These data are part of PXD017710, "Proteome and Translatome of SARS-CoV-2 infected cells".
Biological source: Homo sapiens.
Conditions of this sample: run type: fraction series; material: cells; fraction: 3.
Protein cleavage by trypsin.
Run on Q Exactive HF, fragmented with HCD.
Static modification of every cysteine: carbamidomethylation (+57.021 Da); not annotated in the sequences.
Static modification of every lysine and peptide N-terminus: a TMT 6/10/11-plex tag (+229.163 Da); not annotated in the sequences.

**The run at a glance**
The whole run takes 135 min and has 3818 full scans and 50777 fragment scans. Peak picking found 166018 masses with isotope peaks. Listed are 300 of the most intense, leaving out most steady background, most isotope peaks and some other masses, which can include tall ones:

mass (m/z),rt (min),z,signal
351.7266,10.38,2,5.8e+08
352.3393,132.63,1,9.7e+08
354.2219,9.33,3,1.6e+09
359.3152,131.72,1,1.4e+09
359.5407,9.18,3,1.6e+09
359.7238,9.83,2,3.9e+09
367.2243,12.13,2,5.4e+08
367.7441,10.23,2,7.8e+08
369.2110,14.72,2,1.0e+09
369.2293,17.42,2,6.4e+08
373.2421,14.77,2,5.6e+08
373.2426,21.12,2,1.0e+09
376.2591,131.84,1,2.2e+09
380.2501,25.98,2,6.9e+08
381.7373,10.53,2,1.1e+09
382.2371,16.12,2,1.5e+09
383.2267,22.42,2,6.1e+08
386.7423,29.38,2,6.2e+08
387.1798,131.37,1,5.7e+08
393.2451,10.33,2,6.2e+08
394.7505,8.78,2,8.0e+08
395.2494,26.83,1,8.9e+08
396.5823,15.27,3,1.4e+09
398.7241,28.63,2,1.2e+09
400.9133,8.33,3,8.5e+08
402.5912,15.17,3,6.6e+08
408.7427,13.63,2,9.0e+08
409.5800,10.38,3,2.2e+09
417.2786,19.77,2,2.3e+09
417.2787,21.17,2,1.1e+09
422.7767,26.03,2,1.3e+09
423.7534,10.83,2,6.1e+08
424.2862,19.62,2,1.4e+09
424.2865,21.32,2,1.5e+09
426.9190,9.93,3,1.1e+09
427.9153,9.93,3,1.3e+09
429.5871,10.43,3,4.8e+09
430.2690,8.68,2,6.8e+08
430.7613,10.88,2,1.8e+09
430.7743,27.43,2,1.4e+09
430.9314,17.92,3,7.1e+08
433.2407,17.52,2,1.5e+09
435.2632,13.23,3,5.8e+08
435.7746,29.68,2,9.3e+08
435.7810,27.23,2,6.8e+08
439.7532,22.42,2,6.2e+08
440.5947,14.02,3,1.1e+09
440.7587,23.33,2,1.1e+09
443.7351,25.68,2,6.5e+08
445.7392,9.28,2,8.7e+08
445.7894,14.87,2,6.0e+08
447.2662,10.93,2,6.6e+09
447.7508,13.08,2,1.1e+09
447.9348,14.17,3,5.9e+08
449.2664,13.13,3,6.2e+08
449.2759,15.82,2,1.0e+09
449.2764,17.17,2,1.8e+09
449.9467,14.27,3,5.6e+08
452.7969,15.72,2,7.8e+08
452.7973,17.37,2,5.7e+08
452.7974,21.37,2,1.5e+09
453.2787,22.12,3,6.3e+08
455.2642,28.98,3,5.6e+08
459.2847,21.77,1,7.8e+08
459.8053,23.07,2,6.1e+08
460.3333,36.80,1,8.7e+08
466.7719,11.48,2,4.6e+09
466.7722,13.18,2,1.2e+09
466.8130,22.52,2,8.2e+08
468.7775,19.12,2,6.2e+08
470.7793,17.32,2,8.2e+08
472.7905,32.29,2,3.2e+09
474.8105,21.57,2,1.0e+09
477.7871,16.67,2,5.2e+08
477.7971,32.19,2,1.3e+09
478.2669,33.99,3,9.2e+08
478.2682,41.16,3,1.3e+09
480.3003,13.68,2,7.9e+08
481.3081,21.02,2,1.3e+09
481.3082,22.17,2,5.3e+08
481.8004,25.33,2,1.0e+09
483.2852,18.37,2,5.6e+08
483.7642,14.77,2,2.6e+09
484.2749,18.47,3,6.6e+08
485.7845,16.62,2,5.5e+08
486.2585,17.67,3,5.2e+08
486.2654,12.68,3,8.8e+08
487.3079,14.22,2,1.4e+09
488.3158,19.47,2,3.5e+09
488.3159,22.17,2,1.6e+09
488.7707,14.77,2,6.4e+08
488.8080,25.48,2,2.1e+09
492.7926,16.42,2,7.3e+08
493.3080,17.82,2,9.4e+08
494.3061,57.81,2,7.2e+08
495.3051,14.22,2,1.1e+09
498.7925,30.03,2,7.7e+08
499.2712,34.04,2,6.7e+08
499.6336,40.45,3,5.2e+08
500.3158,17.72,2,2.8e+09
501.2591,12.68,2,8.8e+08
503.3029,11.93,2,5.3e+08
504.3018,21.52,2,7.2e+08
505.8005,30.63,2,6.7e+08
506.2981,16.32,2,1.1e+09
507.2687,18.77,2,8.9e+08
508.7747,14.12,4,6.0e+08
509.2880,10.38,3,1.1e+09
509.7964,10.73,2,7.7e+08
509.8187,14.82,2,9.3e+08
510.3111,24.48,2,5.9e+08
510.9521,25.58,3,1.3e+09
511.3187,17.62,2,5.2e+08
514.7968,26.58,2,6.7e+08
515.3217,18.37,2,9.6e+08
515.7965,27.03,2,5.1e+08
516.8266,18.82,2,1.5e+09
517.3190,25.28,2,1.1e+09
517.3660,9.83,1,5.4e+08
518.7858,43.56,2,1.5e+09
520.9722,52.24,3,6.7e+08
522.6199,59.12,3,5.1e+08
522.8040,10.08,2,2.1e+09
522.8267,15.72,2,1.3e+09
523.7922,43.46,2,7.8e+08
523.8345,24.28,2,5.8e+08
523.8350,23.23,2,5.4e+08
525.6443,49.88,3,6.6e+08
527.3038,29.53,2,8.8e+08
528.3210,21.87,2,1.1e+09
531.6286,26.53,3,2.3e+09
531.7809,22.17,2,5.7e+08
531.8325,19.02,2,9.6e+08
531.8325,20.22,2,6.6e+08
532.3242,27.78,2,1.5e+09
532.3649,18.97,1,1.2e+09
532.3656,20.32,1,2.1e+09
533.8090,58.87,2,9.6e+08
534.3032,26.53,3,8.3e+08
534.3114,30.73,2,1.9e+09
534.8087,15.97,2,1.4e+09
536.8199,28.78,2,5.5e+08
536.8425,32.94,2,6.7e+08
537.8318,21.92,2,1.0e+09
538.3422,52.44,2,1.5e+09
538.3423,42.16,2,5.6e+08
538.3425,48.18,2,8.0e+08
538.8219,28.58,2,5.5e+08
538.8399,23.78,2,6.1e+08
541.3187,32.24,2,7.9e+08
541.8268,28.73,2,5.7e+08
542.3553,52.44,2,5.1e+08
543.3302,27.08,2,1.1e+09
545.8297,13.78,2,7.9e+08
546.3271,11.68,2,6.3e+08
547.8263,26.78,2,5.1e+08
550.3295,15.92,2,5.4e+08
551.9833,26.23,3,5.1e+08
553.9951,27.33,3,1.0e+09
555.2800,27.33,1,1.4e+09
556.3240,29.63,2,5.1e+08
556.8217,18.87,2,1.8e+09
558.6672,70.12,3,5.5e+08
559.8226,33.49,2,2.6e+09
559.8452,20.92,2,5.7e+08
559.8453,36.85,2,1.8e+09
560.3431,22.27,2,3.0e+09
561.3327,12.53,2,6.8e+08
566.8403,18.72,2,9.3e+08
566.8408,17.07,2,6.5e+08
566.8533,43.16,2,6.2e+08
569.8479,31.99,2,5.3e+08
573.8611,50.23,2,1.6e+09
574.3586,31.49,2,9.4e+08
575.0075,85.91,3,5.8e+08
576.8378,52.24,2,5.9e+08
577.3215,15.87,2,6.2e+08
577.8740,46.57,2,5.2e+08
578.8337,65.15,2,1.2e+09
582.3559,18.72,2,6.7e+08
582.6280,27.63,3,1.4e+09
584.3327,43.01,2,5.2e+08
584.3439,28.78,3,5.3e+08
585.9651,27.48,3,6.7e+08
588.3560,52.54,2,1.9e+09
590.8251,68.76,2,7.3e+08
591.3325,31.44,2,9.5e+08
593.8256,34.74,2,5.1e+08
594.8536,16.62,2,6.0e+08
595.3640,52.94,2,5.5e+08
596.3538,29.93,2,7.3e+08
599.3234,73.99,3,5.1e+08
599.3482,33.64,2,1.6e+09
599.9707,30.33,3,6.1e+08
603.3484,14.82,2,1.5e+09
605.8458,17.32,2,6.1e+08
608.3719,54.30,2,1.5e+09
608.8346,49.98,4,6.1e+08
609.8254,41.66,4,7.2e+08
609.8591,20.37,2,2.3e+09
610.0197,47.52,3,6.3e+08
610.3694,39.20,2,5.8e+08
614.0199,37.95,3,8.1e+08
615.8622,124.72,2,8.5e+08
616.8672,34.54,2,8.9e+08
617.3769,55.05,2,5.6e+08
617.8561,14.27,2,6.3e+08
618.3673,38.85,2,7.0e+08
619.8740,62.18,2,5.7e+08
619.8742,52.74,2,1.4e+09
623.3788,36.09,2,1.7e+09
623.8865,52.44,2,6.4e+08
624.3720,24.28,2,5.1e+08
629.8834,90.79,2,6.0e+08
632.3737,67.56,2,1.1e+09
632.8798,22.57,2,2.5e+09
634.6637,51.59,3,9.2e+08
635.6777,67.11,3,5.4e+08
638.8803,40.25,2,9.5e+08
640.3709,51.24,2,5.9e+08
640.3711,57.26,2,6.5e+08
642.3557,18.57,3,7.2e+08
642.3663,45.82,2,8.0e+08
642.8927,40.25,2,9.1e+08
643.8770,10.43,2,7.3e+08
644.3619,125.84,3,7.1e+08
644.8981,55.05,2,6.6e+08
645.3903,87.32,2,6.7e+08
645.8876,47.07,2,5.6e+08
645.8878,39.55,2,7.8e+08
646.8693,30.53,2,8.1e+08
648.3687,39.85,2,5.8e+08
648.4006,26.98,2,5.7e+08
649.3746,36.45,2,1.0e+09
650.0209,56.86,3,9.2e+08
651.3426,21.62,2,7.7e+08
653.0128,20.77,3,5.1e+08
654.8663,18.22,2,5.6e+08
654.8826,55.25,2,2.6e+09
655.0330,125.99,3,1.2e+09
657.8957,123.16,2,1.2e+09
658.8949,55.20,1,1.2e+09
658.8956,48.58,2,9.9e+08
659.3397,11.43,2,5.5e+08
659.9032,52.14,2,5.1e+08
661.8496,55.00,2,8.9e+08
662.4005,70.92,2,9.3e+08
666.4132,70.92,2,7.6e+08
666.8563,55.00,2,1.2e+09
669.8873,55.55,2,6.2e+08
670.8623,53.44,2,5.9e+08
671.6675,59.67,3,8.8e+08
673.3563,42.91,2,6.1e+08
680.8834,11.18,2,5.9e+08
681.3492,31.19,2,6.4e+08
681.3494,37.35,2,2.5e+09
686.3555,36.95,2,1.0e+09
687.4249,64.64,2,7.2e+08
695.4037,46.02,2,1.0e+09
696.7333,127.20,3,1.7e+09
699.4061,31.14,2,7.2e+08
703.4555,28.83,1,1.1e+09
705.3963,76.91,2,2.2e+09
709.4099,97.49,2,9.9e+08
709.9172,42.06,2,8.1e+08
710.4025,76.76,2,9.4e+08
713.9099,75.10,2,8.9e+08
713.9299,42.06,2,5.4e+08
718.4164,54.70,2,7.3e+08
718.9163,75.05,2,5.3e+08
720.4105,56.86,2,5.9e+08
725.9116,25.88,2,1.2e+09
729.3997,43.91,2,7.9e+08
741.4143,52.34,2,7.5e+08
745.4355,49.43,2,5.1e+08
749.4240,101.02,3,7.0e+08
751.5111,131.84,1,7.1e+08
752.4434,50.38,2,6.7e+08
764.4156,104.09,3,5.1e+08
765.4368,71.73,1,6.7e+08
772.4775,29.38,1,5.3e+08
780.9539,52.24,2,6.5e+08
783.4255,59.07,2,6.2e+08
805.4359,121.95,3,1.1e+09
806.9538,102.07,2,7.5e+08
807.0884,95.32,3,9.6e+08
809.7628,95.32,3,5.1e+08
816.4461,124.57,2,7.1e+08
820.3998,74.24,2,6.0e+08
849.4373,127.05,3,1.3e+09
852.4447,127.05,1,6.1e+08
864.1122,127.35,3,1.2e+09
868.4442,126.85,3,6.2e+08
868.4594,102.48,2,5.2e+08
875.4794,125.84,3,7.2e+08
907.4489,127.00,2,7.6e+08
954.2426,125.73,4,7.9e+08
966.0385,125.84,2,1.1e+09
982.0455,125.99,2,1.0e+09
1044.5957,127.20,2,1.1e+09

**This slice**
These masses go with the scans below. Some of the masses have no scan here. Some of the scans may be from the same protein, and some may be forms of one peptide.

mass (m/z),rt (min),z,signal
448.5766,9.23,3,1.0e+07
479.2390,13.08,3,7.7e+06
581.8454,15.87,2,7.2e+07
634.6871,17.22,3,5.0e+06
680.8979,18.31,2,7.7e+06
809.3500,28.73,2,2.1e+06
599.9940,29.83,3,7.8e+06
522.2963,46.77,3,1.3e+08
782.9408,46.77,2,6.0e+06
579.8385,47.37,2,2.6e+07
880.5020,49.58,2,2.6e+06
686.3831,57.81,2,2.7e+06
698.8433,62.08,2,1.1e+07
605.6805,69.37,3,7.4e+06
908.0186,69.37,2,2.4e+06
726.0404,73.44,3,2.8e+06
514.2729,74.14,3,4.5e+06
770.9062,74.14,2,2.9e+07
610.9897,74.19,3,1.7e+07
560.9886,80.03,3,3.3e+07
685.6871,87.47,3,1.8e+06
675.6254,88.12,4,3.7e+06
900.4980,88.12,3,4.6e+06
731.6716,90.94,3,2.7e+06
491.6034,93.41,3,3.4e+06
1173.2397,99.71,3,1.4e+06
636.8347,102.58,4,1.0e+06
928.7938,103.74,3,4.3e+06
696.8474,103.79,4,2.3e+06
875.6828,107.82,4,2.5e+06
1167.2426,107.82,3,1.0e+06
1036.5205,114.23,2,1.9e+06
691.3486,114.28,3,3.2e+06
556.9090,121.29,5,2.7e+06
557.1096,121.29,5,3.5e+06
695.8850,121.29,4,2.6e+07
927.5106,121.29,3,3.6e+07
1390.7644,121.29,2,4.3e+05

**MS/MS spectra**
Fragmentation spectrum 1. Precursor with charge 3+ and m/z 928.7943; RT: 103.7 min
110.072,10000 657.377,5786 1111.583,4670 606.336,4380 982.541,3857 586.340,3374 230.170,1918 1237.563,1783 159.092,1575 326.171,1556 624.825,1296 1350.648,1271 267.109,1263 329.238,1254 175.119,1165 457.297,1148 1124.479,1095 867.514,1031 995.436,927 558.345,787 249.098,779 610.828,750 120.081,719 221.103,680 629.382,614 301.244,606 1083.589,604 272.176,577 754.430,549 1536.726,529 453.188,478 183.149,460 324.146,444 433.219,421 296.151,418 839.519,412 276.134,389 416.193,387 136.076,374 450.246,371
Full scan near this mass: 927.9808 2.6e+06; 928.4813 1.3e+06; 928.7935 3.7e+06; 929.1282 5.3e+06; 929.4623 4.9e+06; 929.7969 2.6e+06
Fragment ions: 110.072 imm(H), 120.081 imm(F), 159.092 imm(W), 175.119 y1, 230.170 cleaved tag, 249.098 EH-18 internal, 267.109 EH internal, 276.134 FQ internal, 296.151 HW-28 internal, 301.244 a1, 324.146 HW internal, 326.171 PID internal, 329.238 b1, 433.219 y3-17, 450.246 y3, 453.188 EHW internal, 457.297 b2, 558.345 a3, 586.340 b3, 606.336 y5, 624.825 b9^2, 629.382 a4, 657.377 b4, 754.430 b5, 839.519 a6, 867.514 b6, 982.541 b7, 995.436 y8, 1083.589 a8, 1111.583 b8, 1124.479 y9, 1237.563 y10, 1350.648 y11, 1536.726 y12
First choice: VQEAPIDEHWIIECNDGVFQR
Match probability: 99%
Protein: Guanidinoacetate N-methyltransferase (GAMT, Q14353)

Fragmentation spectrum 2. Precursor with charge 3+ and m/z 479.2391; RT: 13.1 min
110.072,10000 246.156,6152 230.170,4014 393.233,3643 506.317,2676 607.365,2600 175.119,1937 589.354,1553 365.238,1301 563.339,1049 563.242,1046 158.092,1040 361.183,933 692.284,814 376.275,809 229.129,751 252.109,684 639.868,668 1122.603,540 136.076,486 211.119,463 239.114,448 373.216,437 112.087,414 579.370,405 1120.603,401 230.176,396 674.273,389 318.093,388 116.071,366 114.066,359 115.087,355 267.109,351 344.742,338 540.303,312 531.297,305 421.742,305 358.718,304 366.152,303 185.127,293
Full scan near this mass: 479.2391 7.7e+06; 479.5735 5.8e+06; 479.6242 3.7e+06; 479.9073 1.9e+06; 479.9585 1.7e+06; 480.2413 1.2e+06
Fragment ions: 110.072 imm(H), 112.087 imm(R-17), 136.076 imm(Y), 158.092 y1-17, 175.119 y1, 211.119 TH-28 internal, 229.129 y2-17, 230.170 cleaved tag, 239.114 TH internal, 246.156 y2, 267.109 HE internal, 318.093 SDD internal, 361.183 y3, 365.238 a1, 393.233 b1, 506.317 b2, 563.242 y5, 579.370 a3, 589.354 b3-18, 607.365 b3, 674.273 y6-18, 692.284 y6
First choice: YITHESDDAR
Match probability: 99%
Protein: Serine/threonine-protein kinase D2 (PRKD2, Q9BZL6) (or a close relative)

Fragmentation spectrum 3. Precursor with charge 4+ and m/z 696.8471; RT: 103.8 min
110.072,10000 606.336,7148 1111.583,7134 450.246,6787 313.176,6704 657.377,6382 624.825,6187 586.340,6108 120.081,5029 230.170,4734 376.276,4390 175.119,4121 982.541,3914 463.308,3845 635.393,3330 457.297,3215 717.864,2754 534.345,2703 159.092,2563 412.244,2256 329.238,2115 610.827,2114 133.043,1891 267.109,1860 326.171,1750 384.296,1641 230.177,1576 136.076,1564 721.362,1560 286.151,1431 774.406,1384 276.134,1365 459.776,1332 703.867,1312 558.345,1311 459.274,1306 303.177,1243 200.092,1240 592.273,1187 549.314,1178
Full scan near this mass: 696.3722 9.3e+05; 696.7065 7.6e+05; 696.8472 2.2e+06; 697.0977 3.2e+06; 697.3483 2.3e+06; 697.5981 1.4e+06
Same neutral mass as scan 1, in a different charge state and at about the same time. The peaks in common include that scan's b3, b4, b7, b8, b9^2, y1, y3 and y5.
Fragment ions: 110.072 imm(H), 120.081 imm(F), 133.043 imm(C(cam)), 159.092 imm(W), 175.119 y1, 230.170 cleaved tag, 267.109 EH internal, 276.134 FQ internal, 286.151 y2-17, 303.177 y2, 326.171 PID internal, 329.238 b1, 450.246 y3, 457.297 b2, 549.314 y4, 558.345 a3, 586.340 b3, 592.273 PIDEH internal, 606.336 y5, 624.825 b9^2, 657.377 b4, 717.864 b10^2, 721.362 y6, 774.406 b11^2, 982.541 b7, 1111.583 b8
First choice: VQEAPIDEHWIIECNDGVFQR
Match probability: 99%
Protein: Guanidinoacetate N-methyltransferase (GAMT, Q14353)

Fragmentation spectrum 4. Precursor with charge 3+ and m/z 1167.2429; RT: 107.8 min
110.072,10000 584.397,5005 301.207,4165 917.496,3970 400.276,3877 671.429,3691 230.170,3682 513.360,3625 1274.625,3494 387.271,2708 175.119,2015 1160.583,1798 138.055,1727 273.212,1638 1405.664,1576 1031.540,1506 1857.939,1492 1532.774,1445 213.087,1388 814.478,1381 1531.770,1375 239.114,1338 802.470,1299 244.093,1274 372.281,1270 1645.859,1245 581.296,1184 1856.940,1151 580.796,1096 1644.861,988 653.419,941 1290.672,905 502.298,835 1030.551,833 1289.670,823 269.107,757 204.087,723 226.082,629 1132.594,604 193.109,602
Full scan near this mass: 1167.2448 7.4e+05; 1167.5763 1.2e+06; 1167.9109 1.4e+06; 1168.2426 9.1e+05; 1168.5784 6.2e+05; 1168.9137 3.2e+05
Fragment ions: 110.072 imm(H), 175.119 y1, 213.087 PD internal, 226.082 NE-18 internal, 230.170 cleaved tag, 239.114 HT internal, 244.093 NE internal, 269.107 MH internal, 273.212 a1, 301.207 b1, 372.281 a2, 387.271 y3, 400.276 b2, 502.298 y4, 513.360 b3, 584.397 b4, 653.419 b5-18, 671.429 b5, 802.470 b6, 814.478 y7, 917.496 b7, 1030.551 y9, 1031.540 b8, 1132.594 a9, 1160.583 b9, 1274.625 b10, 1289.670 y12, 1290.672 y12 isotope, 1405.664 b11, 1531.770 y15, 1532.774 y15 isotope, 1644.861 y16, 1645.859 y16 isotope, 1856.940 y18, 1857.939 y18 isotope
First choice: AVLASMDNENMHTPDIGGQGTTSEAIQDVIR
Match probability: 99%
Protein: Isocitrate dehydrogenase [NAD] subunit gamma, mitochondrial (IDH3G, P51553)

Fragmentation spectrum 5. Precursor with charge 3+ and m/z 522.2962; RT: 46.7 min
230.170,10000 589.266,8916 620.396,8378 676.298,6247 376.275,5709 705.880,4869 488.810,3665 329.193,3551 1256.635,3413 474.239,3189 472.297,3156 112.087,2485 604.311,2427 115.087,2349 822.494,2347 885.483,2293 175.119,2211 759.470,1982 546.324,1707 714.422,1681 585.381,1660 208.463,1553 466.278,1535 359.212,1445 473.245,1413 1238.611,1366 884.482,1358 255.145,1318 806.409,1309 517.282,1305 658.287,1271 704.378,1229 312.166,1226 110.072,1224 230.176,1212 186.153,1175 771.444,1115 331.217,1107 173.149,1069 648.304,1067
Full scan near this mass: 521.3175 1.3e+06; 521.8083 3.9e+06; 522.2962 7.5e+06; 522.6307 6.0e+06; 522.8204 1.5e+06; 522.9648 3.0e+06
Fragment ions: 112.087 imm(R-17), 230.170 cleaved tag, 331.217 a1, 359.212 b1, 376.275 y1, 473.245 b6^2, 474.239 b2, 488.810 y6^2, 546.324 y7^2, 589.266 b3, 620.396 y3, 648.304 a4, 658.287 b4-18, 676.298 b4, 759.470 y4-17
First choice: EDDSIRPFK
Match probability: 99%
Protein: Epoxide hydrolase 1 (EPHX1, P07099)

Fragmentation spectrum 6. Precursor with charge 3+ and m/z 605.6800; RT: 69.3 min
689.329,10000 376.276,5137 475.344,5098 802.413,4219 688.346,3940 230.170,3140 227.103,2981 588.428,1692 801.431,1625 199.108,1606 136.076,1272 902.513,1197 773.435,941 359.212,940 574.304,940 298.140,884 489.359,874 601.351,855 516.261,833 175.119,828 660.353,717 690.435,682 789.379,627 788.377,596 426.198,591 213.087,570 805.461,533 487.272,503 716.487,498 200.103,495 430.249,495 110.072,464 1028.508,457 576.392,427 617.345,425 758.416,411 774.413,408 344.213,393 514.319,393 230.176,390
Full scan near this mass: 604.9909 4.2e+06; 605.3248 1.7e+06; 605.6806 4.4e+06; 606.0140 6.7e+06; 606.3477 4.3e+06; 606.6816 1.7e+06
Fragment ions: 199.108 PE-28 internal, 200.103 AQ internal, 227.103 PE internal, 230.170 cleaved tag, 298.140 PEA internal, 359.212 b1, 376.276 y1, 426.198 PEAQ internal, 430.249 b2, 475.344 y2, 574.304 b4, 588.428 y3, 689.329 b5, 716.487 y4, 802.413 b6, 1028.508 b8
First choice: EASGDLPEAQIVK
Match probability: 99%
Protein: Nuclear pore complex protein Nup98-Nup96 (NUP98, P52948)

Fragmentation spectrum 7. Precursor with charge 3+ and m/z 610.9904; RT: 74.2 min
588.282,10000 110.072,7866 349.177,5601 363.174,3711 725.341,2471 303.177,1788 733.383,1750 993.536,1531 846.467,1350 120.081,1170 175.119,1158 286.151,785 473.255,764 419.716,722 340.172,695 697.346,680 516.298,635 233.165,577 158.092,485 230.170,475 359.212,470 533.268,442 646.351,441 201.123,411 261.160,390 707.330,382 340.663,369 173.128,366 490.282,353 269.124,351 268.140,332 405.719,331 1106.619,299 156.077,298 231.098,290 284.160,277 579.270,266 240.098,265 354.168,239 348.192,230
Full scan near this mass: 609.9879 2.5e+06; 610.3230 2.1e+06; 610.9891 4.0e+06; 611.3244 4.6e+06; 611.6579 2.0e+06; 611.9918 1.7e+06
Fragment ions: 110.072 imm(H), 120.081 imm(F), 158.092 y1-17, 173.128 LS-28 internal, 175.119 y1, 201.123 LS internal, 230.170 cleaved tag, 231.098 TE internal, 233.165 LF-28 internal, 261.160 LF internal, 286.151 y2-17, 303.177 y2, 348.192 FLS internal, 354.168 b4-18^2, 359.212 b1, 363.174 b4^2, 419.716 b5^2, 473.255 b2, 533.268 y4, 588.282 b3, 646.351 y5, 697.346 a4, 707.330 b4-18, 725.341 b4, 733.383 y6, 846.467 y7, 993.536 y8, 1106.619 y9
First choice: ENDHLFLSLTEQR
Match probability: 99%
Protein: Calcium-binding and coiled-coil domain-containing protein 2 (CALCOCO2, Q13137)

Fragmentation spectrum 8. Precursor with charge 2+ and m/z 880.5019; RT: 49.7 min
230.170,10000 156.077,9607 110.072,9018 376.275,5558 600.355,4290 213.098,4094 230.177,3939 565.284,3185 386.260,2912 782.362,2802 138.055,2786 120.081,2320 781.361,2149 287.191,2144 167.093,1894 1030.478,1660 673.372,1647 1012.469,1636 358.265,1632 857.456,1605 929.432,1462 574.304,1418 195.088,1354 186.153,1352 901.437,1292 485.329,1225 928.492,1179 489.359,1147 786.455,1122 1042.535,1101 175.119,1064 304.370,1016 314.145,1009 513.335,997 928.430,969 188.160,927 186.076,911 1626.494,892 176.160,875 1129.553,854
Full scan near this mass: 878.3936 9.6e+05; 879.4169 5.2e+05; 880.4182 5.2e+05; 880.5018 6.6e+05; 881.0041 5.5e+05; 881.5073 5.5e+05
Fragment ions: 230.170 cleaved tag, 287.191 b1, 314.145 QAN internal, 358.265 a2, 376.275 y1, 386.260 b2, 485.329 b3, 489.359 y2, 600.355 b4, 857.456 b6, 928.492 b7, 1042.535 b8
First choice: GVVDEQANSAALK
Match probability: 99%
Protein: Protein phosphatase 1 regulatory subunit 21 (PPP1R21, Q6ZMI0)

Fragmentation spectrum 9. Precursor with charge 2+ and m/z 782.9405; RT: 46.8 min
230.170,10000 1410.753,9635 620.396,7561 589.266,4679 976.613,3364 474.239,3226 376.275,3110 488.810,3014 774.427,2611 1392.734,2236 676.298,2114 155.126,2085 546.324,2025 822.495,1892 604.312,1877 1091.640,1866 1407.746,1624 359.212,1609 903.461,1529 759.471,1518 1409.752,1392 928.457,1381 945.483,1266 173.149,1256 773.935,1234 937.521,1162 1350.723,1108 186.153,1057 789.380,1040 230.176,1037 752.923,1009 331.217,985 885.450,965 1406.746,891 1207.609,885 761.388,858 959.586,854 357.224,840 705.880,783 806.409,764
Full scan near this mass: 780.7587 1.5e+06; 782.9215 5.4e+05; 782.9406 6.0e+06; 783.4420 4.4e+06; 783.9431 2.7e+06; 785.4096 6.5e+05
The same neutral mass as scan 5, in a different charge state and at about the same time. Recurring here: that scan's b1, b2, b3, b4, y1, y3, y6^2 and y7^2.
Fragment ions: 230.170 cleaved tag, 331.217 a1, 357.224 SIR internal, 359.212 b1, 376.275 y1, 474.239 b2, 488.810 y6^2, 546.324 y7^2, 589.266 b3, 620.396 y3, 676.298 b4, 759.471 y4-17, 761.388 a5, 773.935 precursor-18^2, 774.427 precursor-17^2, 789.380 b5, 928.457 b6-17, 945.483 b6, 959.586 y6-17, 976.613 y6, 1091.640 y7
First choice: EDDSIRPFK
Match probability: 99%
Protein: Epoxide hydrolase 1 (EPHX1, P07099)

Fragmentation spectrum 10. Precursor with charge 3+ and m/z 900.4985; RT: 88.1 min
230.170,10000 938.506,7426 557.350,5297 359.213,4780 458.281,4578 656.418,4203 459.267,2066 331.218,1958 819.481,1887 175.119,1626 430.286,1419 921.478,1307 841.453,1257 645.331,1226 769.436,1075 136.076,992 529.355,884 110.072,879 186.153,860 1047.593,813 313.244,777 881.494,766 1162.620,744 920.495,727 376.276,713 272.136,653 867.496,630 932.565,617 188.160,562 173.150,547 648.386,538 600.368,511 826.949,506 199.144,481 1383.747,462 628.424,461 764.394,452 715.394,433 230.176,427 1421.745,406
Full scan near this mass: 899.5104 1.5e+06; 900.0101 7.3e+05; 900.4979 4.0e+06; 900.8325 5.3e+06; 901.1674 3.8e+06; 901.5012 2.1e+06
Fragment ions: 136.076 imm(Y), 175.119 y1, 199.144 VV internal, 230.170 cleaved tag, 272.136 y2-17, 331.218 a1, 359.213 b1, 430.286 a2, 458.281 b2, 459.267 y4, 529.355 a3, 557.350 b3, 600.368 NQK internal, 628.424 a4, 645.331 y6, 648.386 y10^2, 656.418 b4, 715.394 DNQK internal, 769.436 y12^2, 819.481 b5, 826.949 y13^2, 841.453 y8, 881.494 b11^2, 920.495 y9-18, 921.478 y9-17, 932.565 b6, 938.506 y9, 1047.593 b7, 1162.620 b8
First choice: EVVVYLDDNQKPPVGEGLNR
Match probability: 99%
Protein: Nuclear pore complex protein Nup98-Nup96 (NUP98, P52948)

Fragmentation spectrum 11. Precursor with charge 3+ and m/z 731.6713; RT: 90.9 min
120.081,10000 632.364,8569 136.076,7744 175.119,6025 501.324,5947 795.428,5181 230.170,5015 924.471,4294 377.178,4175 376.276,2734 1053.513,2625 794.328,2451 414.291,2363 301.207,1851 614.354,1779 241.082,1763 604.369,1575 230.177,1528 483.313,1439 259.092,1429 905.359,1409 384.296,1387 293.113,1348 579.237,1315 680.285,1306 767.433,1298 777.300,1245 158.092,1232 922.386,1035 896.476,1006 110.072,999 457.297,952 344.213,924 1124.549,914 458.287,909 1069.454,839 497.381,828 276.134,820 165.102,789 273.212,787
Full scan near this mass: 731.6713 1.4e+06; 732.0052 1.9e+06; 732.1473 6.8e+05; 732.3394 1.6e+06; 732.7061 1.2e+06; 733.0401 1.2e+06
Fragment ions: 120.081 imm(F), 136.076 imm(Y), 158.092 y1-17, 175.119 y1, 230.170 cleaved tag, 241.082 EE-18 internal, 259.092 EE internal, 273.212 a1, 276.134 FQ internal, 293.113 YE internal, 301.207 b1, 377.178 y3, 414.291 b2, 483.313 b3-18, 501.324 b3, 579.237 y5, 604.369 a4, 614.354 b4-18, 632.364 b4, 680.285 y6, 767.433 a5, 777.300 y7-17, 794.328 y7, 795.428 b5, 896.476 a6, 905.359 y8-17, 922.386 y8, 924.471 b6, 1053.513 b7, 1069.454 y9, 1124.549 b8
First choice: ALSMYEEAFQNTSDSDR
Match probability: 99%
Protein: Nuclear pore complex protein Nup98-Nup96 (NUP98, P52948)

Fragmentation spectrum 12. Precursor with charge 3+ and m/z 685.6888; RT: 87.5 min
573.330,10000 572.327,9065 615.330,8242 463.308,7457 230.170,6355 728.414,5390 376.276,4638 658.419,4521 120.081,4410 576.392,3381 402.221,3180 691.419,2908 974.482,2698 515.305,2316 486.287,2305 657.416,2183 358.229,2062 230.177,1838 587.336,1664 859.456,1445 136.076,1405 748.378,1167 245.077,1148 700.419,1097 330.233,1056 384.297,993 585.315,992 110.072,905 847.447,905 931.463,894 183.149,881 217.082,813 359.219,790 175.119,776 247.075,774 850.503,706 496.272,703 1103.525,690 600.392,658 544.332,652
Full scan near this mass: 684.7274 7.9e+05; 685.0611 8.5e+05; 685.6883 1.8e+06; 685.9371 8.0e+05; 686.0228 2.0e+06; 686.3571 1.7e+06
Fragment ions: 120.081 imm(F), 217.082 DE-28 internal, 230.170 cleaved tag, 245.077 DE internal, 247.075 MD internal, 330.233 a1, 358.229 b1, 376.276 y1, 463.308 y2, 486.287 b2, 576.392 y3, 587.336 a3, 615.330 b3, 691.419 y4, 700.419 a4, 728.414 b4, 859.456 b5, 974.482 b6, 1103.525 b7
First choice: QQELMDENFDLSK
Match probability: 99%
Protein: Calcium-binding and coiled-coil domain-containing protein 2 (CALCOCO2, Q13137)

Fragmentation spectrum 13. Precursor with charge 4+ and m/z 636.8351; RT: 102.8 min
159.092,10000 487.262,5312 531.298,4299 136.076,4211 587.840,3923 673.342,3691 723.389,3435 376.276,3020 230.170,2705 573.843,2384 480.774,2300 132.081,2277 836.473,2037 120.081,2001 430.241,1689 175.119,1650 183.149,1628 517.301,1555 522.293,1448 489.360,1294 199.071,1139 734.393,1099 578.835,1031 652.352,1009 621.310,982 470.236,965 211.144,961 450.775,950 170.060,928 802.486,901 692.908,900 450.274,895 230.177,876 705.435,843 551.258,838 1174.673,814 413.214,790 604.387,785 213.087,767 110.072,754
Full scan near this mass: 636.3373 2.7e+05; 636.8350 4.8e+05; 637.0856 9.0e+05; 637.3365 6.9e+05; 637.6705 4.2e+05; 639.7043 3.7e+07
Fragment ions: 159.092 imm(W), 175.119 y1, 183.149 LP-28 internal, 211.144 LP internal, 230.170 cleaved tag, 413.214 y4-17, 430.241 y4, 470.236 y5-17, 480.774 b4^2, 487.262 y5, 522.293 b5-18^2, 531.298 b5^2, 578.835 b6-18^2, 587.840 b6^2, 673.342 y6, 692.908 b8^2, 1174.673 b6
First choice: DKEETLPLEDGWWGPGTR
Match probability: 90%
Protein: Epoxide hydrolase 1 (EPHX1, P07099)

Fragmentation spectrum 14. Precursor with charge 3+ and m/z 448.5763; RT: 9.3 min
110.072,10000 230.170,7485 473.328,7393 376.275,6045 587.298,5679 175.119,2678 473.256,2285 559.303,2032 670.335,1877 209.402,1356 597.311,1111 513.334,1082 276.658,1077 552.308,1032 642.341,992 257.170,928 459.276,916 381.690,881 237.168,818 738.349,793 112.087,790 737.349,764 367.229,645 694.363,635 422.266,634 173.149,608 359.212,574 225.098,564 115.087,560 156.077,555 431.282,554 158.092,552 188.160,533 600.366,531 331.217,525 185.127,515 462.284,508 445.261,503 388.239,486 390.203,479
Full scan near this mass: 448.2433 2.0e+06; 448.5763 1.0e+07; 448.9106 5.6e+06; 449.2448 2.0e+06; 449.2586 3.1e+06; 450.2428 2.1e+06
Fragment ions: 110.072 imm(H), 230.170 cleaved tag, 237.168 y2^2, 331.217 a1, 359.212 b1, 376.275 y1, 445.261 a2, 473.256 b2, 473.328 y2, 559.303 a3, 587.298 b3, 670.335 b4-64
First choice: ENNM[Oxidation]HPK
Match probability: 95%
Protein: RAB7A-interacting MON1-CCZ1 complex subunit 1 (RIMOC1, A6NDU8)

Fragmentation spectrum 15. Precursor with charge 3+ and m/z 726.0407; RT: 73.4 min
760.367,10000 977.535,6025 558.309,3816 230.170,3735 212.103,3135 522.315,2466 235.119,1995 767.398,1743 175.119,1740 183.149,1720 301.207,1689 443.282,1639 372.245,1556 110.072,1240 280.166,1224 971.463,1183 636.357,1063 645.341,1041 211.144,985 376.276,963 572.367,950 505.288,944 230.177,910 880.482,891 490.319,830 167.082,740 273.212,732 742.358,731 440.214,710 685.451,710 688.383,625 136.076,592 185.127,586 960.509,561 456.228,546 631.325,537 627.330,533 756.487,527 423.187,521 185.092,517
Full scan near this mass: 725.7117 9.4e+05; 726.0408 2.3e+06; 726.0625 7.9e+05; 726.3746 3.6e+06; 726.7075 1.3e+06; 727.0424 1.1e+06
Fragment ions: 110.072 imm(H), 175.119 y1, 183.149 PL-28 internal, 211.144 PL internal, 212.103 PN internal, 230.170 cleaved tag, 235.119 PH internal, 273.212 a1, 301.207 b1, 372.245 b2, 440.214 DPNL internal, 443.282 b3, 456.228 PLMN internal, 505.288 y4-17, 522.315 y4, 558.309 b4, 627.330 b5-18, 636.357 y5, 645.341 b5, 742.358 b6-18, 760.367 b6, 767.398 y6, 880.482 y7, 960.509 y8-17, 971.463 b8, 977.535 y8
First choice: AAADSDPNLDPLMNPHIR
Match probability: 99%
Protein: Zinc finger protein-like 1 (ZFPL1, O95159)

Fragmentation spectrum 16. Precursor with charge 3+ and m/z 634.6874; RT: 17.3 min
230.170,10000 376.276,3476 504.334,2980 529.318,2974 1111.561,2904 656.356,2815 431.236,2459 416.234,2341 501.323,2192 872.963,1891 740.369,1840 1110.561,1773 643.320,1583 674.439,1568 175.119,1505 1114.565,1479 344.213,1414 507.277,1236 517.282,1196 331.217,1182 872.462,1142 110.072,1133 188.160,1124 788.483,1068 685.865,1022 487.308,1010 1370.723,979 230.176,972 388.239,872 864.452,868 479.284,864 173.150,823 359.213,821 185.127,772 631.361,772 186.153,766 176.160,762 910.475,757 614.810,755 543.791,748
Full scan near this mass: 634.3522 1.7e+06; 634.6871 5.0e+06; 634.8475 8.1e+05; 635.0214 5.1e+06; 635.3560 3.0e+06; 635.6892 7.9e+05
Fragment ions: 230.170 cleaved tag, 331.217 b1, 376.276 y1, 388.239 b2, 487.308 y2-17, 504.334 y2, 517.282 b3, 614.810 b9^2, 643.320 b10^2, 656.356 b4-17, 674.439 y4, 788.483 y5, 1114.565 b8
First choice: TGERPSQENGIQK
Match probability: 99%
Protein: Oxysterol-binding protein-related protein 2 (OSBPL2, Q9H1P3)

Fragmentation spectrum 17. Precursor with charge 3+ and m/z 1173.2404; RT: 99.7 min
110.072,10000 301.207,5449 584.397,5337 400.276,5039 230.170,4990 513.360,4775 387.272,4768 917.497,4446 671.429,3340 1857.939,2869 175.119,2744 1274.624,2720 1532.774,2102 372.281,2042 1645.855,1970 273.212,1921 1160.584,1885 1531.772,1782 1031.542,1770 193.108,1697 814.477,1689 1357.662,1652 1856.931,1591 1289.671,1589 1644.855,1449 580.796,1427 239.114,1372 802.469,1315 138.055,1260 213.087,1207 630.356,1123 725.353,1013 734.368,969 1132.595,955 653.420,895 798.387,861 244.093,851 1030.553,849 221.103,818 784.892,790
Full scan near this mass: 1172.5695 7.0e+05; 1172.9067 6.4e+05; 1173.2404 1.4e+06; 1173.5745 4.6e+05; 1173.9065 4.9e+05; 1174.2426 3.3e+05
Fragment ions: 110.072 imm(H), 175.119 y1, 213.087 PD internal, 221.103 HT-18 internal, 230.170 cleaved tag, 239.114 HT internal, 244.093 NE internal, 273.212 a1, 301.207 b1, 372.281 a2, 387.272 y3, 400.276 b2, 513.360 b3, 584.397 b4, 630.356 y5, 653.420 b5-18, 671.429 b5, 802.469 b6, 814.477 y7, 917.497 b7, 1030.553 y9, 1031.542 b8, 1160.584 b9, 1274.624 b10, 1289.671 y12, 1357.662 b11-64, 1531.772 y15, 1532.774 y15 isotope, 1644.855 y16, 1645.855 y16 isotope, 1856.931 y18, 1857.939 y18 isotope
First choice: AVLASMDNENM[Oxidation]HTPDIGGQGTTSEAIQDVIR as its M+2 isotope
Match probability: 98%
Protein: Isocitrate dehydrogenase [NAD] subunit gamma, mitochondrial (IDH3G, P51553)

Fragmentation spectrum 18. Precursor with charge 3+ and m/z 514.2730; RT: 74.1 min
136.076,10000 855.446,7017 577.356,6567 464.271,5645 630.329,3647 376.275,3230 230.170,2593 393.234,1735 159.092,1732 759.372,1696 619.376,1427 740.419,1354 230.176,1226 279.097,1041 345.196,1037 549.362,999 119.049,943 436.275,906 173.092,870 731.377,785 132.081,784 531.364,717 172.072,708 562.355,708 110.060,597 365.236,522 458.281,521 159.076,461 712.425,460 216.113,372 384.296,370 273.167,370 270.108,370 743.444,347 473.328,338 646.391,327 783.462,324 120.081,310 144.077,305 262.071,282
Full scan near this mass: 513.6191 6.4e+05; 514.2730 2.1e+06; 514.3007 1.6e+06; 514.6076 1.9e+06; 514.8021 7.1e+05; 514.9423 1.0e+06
Fragment ions: 136.076 imm(Y), 159.092 imm(W), 230.170 cleaved tag, 273.167 y2-17^2, 345.196 b1, 376.275 y1, 458.281 b2, 562.355 y2, 619.376 y3, 630.329 b4, 731.377 a5, 759.372 b5
First choice: DLGDEYGWK
Match probability: 99%
Protein: Transmembrane 9 superfamily member 3 (TM9SF3, Q9HD45)

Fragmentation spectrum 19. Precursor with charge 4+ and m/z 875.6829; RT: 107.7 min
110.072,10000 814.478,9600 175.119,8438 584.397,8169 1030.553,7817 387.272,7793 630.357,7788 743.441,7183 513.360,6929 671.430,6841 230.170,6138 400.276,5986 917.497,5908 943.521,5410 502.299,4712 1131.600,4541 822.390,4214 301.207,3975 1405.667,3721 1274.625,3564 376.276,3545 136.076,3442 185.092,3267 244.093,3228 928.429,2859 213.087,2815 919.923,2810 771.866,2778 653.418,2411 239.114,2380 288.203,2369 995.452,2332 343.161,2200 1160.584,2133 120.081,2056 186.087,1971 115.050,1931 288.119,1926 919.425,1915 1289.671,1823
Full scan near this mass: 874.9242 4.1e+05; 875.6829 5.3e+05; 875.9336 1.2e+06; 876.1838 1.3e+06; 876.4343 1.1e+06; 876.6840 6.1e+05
The same neutral mass as scan 4, at another charge and at about the same time. The peaks in common include scan 4's b10, b11, y1, y3, y4, y7, y9 and y12.
Fragment ions: 110.072 imm(H), 115.050 GG internal, 175.119 y1, 185.092 PD-28 internal, 186.087 GQ internal, 213.087 PD internal, 230.170 cleaved tag, 239.114 HT internal, 244.093 NE internal, 288.119 SEA internal, 288.203 y2, 301.207 b1, 343.161 QDV internal, 387.272 y3, 400.276 b2, 502.299 y4, 513.360 b3, 584.397 b4, 630.357 y5, 653.418 b5-18, 671.430 b5, 743.441 y6, 771.866 b12^2, 814.478 y7, 822.390 b13^2, 917.497 b7, 919.425 b15-18^2, 919.923 b15-17^2, 928.429 b15^2, 943.521 y8, 1030.553 y9, 1131.600 y10, 1160.584 b9, 1274.625 b10, 1289.671 y12, 1405.667 b11
First choice: AVLASMDNENMHTPDIGGQGTTSEAIQDVIR
Match probability: 99%
Protein: Isocitrate dehydrogenase [NAD] subunit gamma, mitochondrial (IDH3G, P51553)

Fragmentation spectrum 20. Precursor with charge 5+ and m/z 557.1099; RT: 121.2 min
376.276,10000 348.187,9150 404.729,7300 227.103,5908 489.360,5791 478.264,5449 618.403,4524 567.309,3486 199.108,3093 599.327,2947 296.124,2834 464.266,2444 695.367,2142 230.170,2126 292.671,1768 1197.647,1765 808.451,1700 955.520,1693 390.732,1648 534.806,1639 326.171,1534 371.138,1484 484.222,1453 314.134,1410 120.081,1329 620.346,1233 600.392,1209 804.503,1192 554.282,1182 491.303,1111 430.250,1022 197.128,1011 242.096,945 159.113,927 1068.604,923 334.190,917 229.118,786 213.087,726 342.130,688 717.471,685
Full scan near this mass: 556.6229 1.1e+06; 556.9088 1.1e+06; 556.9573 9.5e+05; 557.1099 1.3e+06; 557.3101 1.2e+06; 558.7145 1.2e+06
Fragment ions: 120.081 imm(F), 199.108 EP-28 internal, 213.087 DP internal, 227.103 EP internal, 229.118 EV internal, 230.170 cleaved tag, 296.124 PES-18 internal, 314.134 PES internal, 326.171 PEV internal, 342.130 DPE internal, 348.187 b4^2, 376.276 y1, 404.729 b5^2, 430.250 b2, 478.264 b6^2, 489.360 y2, 534.806 b7^2, 554.282 PEVLD internal, 567.309 b3, 599.327 b8^2, 600.392 y3-18, 618.403 y3, 695.367 b4, 717.471 y4, 804.503 y5, 808.451 b5, 955.520 b6, 1068.604 b7, 1197.647 b8
First choice: EAHQLFLEPEVLDPESVELK as its M+1 isotope
Match probability: 99%
Protein: Flap endonuclease 1 (FEN1, P39748)

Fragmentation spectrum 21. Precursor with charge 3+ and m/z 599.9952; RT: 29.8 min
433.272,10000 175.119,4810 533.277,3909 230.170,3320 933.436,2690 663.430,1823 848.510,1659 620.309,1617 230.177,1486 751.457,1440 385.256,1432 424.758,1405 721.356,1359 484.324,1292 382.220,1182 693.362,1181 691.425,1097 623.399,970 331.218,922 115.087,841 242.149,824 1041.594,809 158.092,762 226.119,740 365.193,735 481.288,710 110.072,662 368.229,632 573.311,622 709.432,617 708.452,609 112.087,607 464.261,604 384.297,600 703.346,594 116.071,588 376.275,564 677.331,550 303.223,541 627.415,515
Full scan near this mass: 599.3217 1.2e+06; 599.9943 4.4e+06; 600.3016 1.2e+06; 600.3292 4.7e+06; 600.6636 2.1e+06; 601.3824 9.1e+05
Fragment ions: 112.087 imm(R-17), 158.092 y1-17, 175.119 y1, 226.119 PQ internal, 230.170 cleaved tag, 303.223 a1, 331.218 b1, 368.229 y3-17, 382.220 PQR internal, 385.256 y3, 424.758 y7-17^2, 433.272 y7^2, 481.288 PQRV internal, 484.324 y4, 533.277 b3, 620.309 b4, 623.399 y5-17, 691.425 PQRVPL internal, 693.362 a5, 703.346 b5-18, 721.356 b5, 751.457 y6-17, 848.510 y7-17, 933.436 b7
First choice: TSDSTPDPQRVPLR
Match probability: 99%
Protein: Nuclear pore complex protein Nup98-Nup96 (NUP98, P52948)

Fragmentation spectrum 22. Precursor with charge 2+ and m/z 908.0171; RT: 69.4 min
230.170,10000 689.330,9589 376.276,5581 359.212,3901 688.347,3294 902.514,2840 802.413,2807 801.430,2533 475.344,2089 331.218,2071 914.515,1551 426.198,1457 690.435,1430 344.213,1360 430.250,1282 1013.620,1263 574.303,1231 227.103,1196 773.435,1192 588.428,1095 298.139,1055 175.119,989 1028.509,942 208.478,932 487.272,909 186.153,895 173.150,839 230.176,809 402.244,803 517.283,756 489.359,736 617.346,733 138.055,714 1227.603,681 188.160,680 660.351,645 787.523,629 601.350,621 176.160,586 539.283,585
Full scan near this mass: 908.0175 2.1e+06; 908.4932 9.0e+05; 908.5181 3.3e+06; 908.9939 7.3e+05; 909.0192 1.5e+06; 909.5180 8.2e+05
Same neutral mass as scan 6, at another charge and at about the same time. Recurring here: scan 6's b2, b4, b5, b6, b8, y1, y2 and y3.
Fragment ions: 227.103 PE internal, 230.170 cleaved tag, 298.139 PEA internal, 331.218 a1, 359.212 b1, 376.276 y1, 426.198 PEAQ internal, 430.250 b2, 475.344 y2, 517.283 b3, 539.283 PEAQI internal, 574.303 b4, 588.428 y3, 689.330 b5, 787.523 y5, 802.413 b6, 1013.620 y7, 1028.509 b8, 1227.603 b10
First choice: EASGDLPEAQIVK
Match probability: 99%
Protein: Nuclear pore complex protein Nup98-Nup96 (NUP98, P52948)

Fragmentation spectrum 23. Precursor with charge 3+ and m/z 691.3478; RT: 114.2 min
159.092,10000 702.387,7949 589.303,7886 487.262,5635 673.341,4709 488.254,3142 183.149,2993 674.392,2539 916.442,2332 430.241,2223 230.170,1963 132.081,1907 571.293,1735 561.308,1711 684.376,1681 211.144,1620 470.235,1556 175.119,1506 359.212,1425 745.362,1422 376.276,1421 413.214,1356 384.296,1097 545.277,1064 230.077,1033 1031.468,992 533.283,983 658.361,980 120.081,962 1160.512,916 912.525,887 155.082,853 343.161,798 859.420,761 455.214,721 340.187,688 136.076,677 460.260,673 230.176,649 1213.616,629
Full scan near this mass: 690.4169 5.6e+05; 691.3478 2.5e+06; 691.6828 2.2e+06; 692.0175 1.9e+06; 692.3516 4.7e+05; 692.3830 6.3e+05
Against scan 13, the neutral mass is about 472.29 Da lighter. The peaks in common include scan 13's y1, y4, y5 and y6. Moved by the same mass: that scan's b6 to 702.387 (b4 here).
Fragment ions: 155.082 GP internal, 159.092 imm(W), 175.119 y1, 183.149 LP-28 internal, 211.144 LP internal, 230.170 cleaved tag, 340.187 PLE internal, 359.212 b1, 413.214 y4-17, 430.241 y4, 455.214 PLED internal, 460.260 a2, 470.235 y5-17, 487.262 y5, 488.254 b2, 561.308 a3, 571.293 b3-18, 589.303 b3, 673.341 y6, 674.392 a4, 684.376 b4-18, 702.387 b4, 859.420 y7, 912.525 b6, 916.442 y8, 1031.468 y9, 1160.512 y10, 1213.616 b9
First choice: EETLPLEDGWWGPGTR
Match probability: 99%
Protein: Epoxide hydrolase 1 (EPHX1, P07099)

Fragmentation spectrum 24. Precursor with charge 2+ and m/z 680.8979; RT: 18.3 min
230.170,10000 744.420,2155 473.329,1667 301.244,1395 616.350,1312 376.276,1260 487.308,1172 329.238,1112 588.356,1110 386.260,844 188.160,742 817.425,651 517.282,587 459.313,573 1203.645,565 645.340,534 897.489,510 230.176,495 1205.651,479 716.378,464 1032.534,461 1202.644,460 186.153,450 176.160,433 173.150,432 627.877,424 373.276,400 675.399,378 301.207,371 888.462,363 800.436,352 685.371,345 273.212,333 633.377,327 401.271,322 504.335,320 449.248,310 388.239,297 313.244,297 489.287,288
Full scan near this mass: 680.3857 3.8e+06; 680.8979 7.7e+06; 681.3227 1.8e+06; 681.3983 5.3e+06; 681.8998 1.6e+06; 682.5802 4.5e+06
Fragment ions: 230.170 cleaved tag, 273.212 a1, 301.207 b1, 376.276 y1, 388.239 b2, 473.329 y2, 489.287 a3, 517.282 b3, 645.340 b5, 716.378 b6, 817.425 b7, 888.462 b8
First choice: ASEAGATAPK
Match probability: 99%
Protein: Cyclic GMP-AMP synthase (CGAS, Q8N884)

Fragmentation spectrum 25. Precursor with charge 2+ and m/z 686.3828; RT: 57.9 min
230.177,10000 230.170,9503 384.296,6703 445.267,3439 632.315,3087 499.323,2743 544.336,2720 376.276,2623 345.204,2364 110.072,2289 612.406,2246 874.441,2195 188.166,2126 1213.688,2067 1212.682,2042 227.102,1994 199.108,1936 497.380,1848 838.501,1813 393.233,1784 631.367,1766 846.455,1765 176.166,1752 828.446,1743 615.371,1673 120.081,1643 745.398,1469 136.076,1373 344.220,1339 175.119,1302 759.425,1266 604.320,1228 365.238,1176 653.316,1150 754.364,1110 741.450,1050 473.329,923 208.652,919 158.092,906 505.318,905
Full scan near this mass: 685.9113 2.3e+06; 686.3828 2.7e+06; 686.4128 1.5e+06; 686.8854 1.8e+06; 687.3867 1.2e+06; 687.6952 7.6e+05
Fragment ions: 136.076 imm(Y), 230.170 cleaved tag, 365.238 a1, 376.276 y1, 393.233 b1, 505.318 y2, 653.316 b3, 754.364 b4
First choice: YMETIEK
Match probability: 90%
Protein: Protein phosphatase 1 regulatory subunit 21 (PPP1R21, Q6ZMI0)

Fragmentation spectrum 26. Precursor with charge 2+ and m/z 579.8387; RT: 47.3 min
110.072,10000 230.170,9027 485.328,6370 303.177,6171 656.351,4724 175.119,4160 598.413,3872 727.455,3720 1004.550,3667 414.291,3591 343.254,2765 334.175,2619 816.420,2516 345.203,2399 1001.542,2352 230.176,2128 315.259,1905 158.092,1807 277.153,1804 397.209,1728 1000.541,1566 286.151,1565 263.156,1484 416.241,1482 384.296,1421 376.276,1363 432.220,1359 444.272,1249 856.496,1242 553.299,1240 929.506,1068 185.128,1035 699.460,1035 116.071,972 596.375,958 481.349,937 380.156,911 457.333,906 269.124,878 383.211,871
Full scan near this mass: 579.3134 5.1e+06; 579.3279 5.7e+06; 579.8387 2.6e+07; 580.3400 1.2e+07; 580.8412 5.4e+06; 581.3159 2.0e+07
Fragment ions: 158.092 y1-17, 175.119 y1, 185.128 AL internal, 230.170 cleaved tag, 286.151 y2-17, 303.177 y2, 315.259 a1, 343.254 b1, 414.291 b2, 432.220 y3, 457.333 a3, 485.328 b3, 598.413 b4, 699.460 a5, 727.455 b5, 816.420 y7, 856.496 b6
First choice: LAALEEQR
Match probability: 99%
Protein: Pescadillo homolog (PES1, O00541)

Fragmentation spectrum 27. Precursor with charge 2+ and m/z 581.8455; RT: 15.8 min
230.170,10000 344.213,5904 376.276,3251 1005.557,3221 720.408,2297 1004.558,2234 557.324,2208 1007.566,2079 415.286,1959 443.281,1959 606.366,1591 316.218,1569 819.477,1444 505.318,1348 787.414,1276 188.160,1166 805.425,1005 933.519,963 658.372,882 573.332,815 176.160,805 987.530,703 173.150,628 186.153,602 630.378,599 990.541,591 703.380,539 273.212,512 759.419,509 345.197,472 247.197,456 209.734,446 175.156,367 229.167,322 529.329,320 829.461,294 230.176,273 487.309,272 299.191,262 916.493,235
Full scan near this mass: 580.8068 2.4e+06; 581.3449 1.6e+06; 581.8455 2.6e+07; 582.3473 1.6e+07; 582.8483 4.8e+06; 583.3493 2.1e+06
Fragment ions: 230.170 cleaved tag, 316.218 a1, 344.213 b1, 376.276 y1, 415.286 a2, 443.281 b2, 573.332 precursor-17^2, 703.380 y5-17, 720.408 y5, 759.419 a6, 787.414 b6, 819.477 y6
First choice: NVSADAK
Match probability: 75%
Other candidates: other - 25%
Protein: Putative protein SNX29P2 (SNX29P2, Q8IUI4) (or a close relative), if the peptide is right

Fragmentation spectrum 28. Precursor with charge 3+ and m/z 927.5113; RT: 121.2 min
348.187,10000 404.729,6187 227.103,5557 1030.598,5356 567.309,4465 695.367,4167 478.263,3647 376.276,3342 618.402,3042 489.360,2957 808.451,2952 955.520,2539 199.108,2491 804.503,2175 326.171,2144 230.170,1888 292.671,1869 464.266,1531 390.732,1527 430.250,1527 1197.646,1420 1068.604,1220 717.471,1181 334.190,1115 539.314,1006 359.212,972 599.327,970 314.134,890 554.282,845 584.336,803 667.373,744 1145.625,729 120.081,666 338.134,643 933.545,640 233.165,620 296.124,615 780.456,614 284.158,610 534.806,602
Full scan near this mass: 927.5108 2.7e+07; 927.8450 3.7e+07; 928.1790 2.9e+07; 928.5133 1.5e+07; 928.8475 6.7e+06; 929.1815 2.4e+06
Fragment ions: 120.081 imm(F), 199.108 EP-28 internal, 227.103 EP internal, 230.170 cleaved tag, 284.158 b3^2, 296.124 PES-18 internal, 314.134 PES internal, 326.171 PEV internal, 348.187 b4^2, 359.212 b1, 376.276 y1, 404.729 b5^2, 430.250 b2, 478.263 b6^2, 489.360 y2, 534.806 b7^2, 539.314 a3, 554.282 PEVLD internal, 567.309 b3, 599.327 b8^2, 618.402 y3, 667.373 a4, 695.367 b4, 717.471 y4, 780.456 a5, 804.503 y5, 808.451 b5, 933.545 y6, 955.520 b6, 1030.598 y7, 1068.604 b7, 1145.625 y8, 1197.646 b8
First choice: EAHQLFLEPEVLDPESVELK
Match probability: 99%
Protein: Flap endonuclease 1 (FEN1, P39748)

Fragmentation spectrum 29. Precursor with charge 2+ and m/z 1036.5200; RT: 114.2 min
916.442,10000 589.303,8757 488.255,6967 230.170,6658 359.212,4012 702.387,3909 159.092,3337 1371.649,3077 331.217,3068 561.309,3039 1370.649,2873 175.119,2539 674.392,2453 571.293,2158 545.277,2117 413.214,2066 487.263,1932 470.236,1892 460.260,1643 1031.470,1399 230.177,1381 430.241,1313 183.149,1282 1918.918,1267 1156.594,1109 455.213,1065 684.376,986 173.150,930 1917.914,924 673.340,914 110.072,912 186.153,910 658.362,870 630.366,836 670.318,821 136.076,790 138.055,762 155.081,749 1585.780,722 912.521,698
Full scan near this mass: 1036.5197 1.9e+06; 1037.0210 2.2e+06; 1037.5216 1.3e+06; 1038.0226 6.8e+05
The same neutral mass as scan 23, in a different charge state and at about the same time. Recurring here: that scan's b4, b6, y1, y4, y5, y6, y8 and y9.
Fragment ions: 155.081 GP internal, 159.092 imm(W), 175.119 y1, 230.170 cleaved tag, 331.217 a1, 359.212 b1, 413.214 y4-17, 430.241 y4, 455.213 PLED internal, 460.260 a2, 487.263 y5, 488.255 b2, 561.309 a3, 571.293 b3-18, 589.303 b3, 673.340 y6, 674.392 a4, 684.376 b4-18, 702.387 b4, 912.521 b6, 916.442 y8, 1031.470 y9, 1156.594 b8, 1370.649 y12, 1371.649 y12 isotope, 1585.780 b11
First choice: EETLPLEDGWWGPGTR
Match probability: 99%
Protein: Epoxide hydrolase 1 (EPHX1, P07099)

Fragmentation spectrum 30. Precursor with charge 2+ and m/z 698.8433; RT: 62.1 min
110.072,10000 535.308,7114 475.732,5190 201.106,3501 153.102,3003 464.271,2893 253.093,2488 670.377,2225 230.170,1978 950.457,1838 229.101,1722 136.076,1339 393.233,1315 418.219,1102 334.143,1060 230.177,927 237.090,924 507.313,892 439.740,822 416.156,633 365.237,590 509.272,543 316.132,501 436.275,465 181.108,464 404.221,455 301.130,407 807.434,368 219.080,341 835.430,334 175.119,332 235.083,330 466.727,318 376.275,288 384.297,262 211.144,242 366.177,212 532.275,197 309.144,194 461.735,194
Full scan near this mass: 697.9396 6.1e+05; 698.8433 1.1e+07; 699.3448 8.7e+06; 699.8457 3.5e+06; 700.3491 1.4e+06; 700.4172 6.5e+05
Fragment ions: 110.072 imm(H), 136.076 imm(Y), 201.106 PM-28 internal, 211.144 LP internal, 219.080 y2-18, 229.101 PM internal, 230.170 cleaved tag, 237.090 y2, 253.093 HD internal, 301.130 YH internal, 316.132 y3-18, 334.143 y3, 365.237 a1, 366.177 HDL internal, 393.233 b1, 416.156 YHD internal, 418.219 b5^2, 436.275 a2, 464.271 b2, 466.727 b6-18^2, 475.732 b6^2, 507.313 a3, 532.275 b7^2, 535.308 b3, 807.434 a5, 835.430 b5, 950.457 b6
First choice: YAAYHDLPMS
Match probability: 99%
Protein: Deoxyribose-phosphate aldolase (DERA, Q9Y315)

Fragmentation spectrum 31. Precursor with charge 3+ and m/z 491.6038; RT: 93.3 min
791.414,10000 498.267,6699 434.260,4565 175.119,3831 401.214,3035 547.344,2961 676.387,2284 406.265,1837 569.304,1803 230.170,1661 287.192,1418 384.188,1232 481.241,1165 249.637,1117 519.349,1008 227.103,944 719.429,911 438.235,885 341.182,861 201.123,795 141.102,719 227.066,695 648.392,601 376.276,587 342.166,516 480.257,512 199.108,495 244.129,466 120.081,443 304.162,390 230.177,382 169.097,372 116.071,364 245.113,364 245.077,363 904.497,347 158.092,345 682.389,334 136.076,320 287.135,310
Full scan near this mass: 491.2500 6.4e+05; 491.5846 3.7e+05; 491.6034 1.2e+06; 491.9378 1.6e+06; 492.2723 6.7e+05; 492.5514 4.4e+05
Fragment ions: 120.081 imm(F), 141.102 AP-28 internal, 158.092 y1-17, 169.097 AP internal, 175.119 y1, 199.108 PE-28 internal, 227.066 ED-18 internal, 227.103 PE internal, 230.170 cleaved tag, 245.077 ED internal, 249.637 y4^2, 287.135 y2-17, 287.192 b1, 304.162 y2, 384.188 y3-17, 401.214 y3, 406.265 a2, 434.260 b2, 480.257 y4-18, 481.241 y4-17, 498.267 y4, 519.349 a3, 547.344 b3, 569.304 y5, 648.392 a4, 676.387 b4, 682.389 y6, 791.414 b5, 904.497 b6
First choice: GFLEDLAPPER
Match probability: 99%
Protein: Nuclear pore complex protein Nup98-Nup96 (NUP98, P52948)

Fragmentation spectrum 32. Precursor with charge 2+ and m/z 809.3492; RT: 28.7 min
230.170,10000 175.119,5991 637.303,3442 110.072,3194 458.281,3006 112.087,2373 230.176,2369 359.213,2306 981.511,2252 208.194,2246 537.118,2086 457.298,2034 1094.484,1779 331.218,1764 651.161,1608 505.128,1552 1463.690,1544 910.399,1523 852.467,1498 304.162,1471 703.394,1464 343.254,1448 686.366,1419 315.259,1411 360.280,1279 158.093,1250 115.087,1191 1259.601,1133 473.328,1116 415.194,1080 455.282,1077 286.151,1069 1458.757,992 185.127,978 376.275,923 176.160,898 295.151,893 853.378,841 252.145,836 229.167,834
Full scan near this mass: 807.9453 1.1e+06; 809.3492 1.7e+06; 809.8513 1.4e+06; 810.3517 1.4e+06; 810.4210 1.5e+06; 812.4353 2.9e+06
Fragment ions: none
First choice: no reliable match

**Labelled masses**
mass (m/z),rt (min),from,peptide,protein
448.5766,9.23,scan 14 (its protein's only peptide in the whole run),ENNM[Oxidation]HPK,RIMOC1 (rests on one peptide)
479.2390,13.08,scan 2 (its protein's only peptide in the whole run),YITHESDDAR,PRKD2 (or a close relative) (rests on one peptide)
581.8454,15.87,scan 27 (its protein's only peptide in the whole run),NVSADAK (uncertain),"SNX29P2 (or a close relative), if the peptide is right (rests on one peptide)"
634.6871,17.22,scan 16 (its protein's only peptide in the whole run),TGERPSQENGIQK,OSBPL2 (rests on one peptide)
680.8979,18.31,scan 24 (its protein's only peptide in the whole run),ASEAGATAPK,CGAS (rests on one peptide)
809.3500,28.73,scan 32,no label,-
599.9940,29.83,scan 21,TSDSTPDPQRVPLR,NUP98
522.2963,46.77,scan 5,EDDSIRPFK,EPHX1
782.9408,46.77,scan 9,EDDSIRPFK,EPHX1
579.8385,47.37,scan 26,LAALEEQR,PES1
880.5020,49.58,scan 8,GVVDEQANSAALK,PPP1R21
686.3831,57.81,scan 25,YMETIEK,PPP1R21
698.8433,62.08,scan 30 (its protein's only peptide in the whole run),YAAYHDLPMS,DERA (rests on one peptide)
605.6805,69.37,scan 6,EASGDLPEAQIVK,NUP98
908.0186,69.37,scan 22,EASGDLPEAQIVK,NUP98
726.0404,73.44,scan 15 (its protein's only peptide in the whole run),AAADSDPNLDPLMNPHIR,ZFPL1 (rests on one peptide)
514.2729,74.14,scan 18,DLGDEYGWK,TM9SF3
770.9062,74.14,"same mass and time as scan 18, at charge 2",DLGDEYGWK,TM9SF3
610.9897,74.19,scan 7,ENDHLFLSLTEQR,CALCOCO2
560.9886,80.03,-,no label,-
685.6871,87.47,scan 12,QQELMDENFDLSK,CALCOCO2
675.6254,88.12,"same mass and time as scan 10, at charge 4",EVVVYLDDNQKPPVGEGLNR,NUP98
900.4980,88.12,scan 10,EVVVYLDDNQKPPVGEGLNR,NUP98
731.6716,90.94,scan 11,ALSMYEEAFQNTSDSDR,NUP98
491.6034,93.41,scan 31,GFLEDLAPPER,NUP98
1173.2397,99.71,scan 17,AVLASMDNENM[Oxidation]HTPDIGGQGTTSEAIQDVIR as its M+2 isotope,IDH3G
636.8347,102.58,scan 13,DKEETLPLEDGWWGPGTR,EPHX1
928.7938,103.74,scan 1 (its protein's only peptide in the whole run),VQEAPIDEHWIIECNDGVFQR,GAMT (rests on one peptide)
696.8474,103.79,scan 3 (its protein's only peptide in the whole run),VQEAPIDEHWIIECNDGVFQR,GAMT (rests on one peptide)
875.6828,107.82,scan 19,AVLASMDNENMHTPDIGGQGTTSEAIQDVIR,IDH3G
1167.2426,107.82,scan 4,AVLASMDNENMHTPDIGGQGTTSEAIQDVIR,IDH3G
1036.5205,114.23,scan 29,EETLPLEDGWWGPGTR,EPHX1
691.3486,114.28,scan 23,EETLPLEDGWWGPGTR,EPHX1
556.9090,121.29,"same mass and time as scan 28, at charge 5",EAHQLFLEPEVLDPESVELK,FEN1
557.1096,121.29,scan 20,EAHQLFLEPEVLDPESVELK as its M+1 isotope,FEN1
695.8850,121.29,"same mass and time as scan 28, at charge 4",EAHQLFLEPEVLDPESVELK,FEN1
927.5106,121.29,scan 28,EAHQLFLEPEVLDPESVELK,FEN1
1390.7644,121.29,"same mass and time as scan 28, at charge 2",EAHQLFLEPEVLDPESVELK,FEN1

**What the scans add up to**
- Scans 5, 9, 13, 23 and 29: 3 peptides of Epoxide hydrolase 1 (EPHX1, P07099). These scans cover residues 22-39 and 44-52 of its 455 residues.
- Scans 6, 10, 11, 21, 22 and 31: 5 peptides of Nuclear pore complex protein Nup98-Nup96 (NUP98, P52948). These scans cover residues 798-817, 1255-1267, 1445-1461, 1669-1679 and 1768-1781 of its 1817 residues.
- Scans 7 and 12: 2 peptides of Calcium-binding and coiled-coil domain-containing protein 2 (CALCOCO2, Q13137). These scans cover residues 264-276 and 300-312 of its 446 residues.
- Scans 8 and 25: 2 peptides of Protein phosphatase 1 regulatory subunit 21 (PPP1R21, Q6ZMI0). These scans cover residues 30-42 and 165-171 of its 780 residues.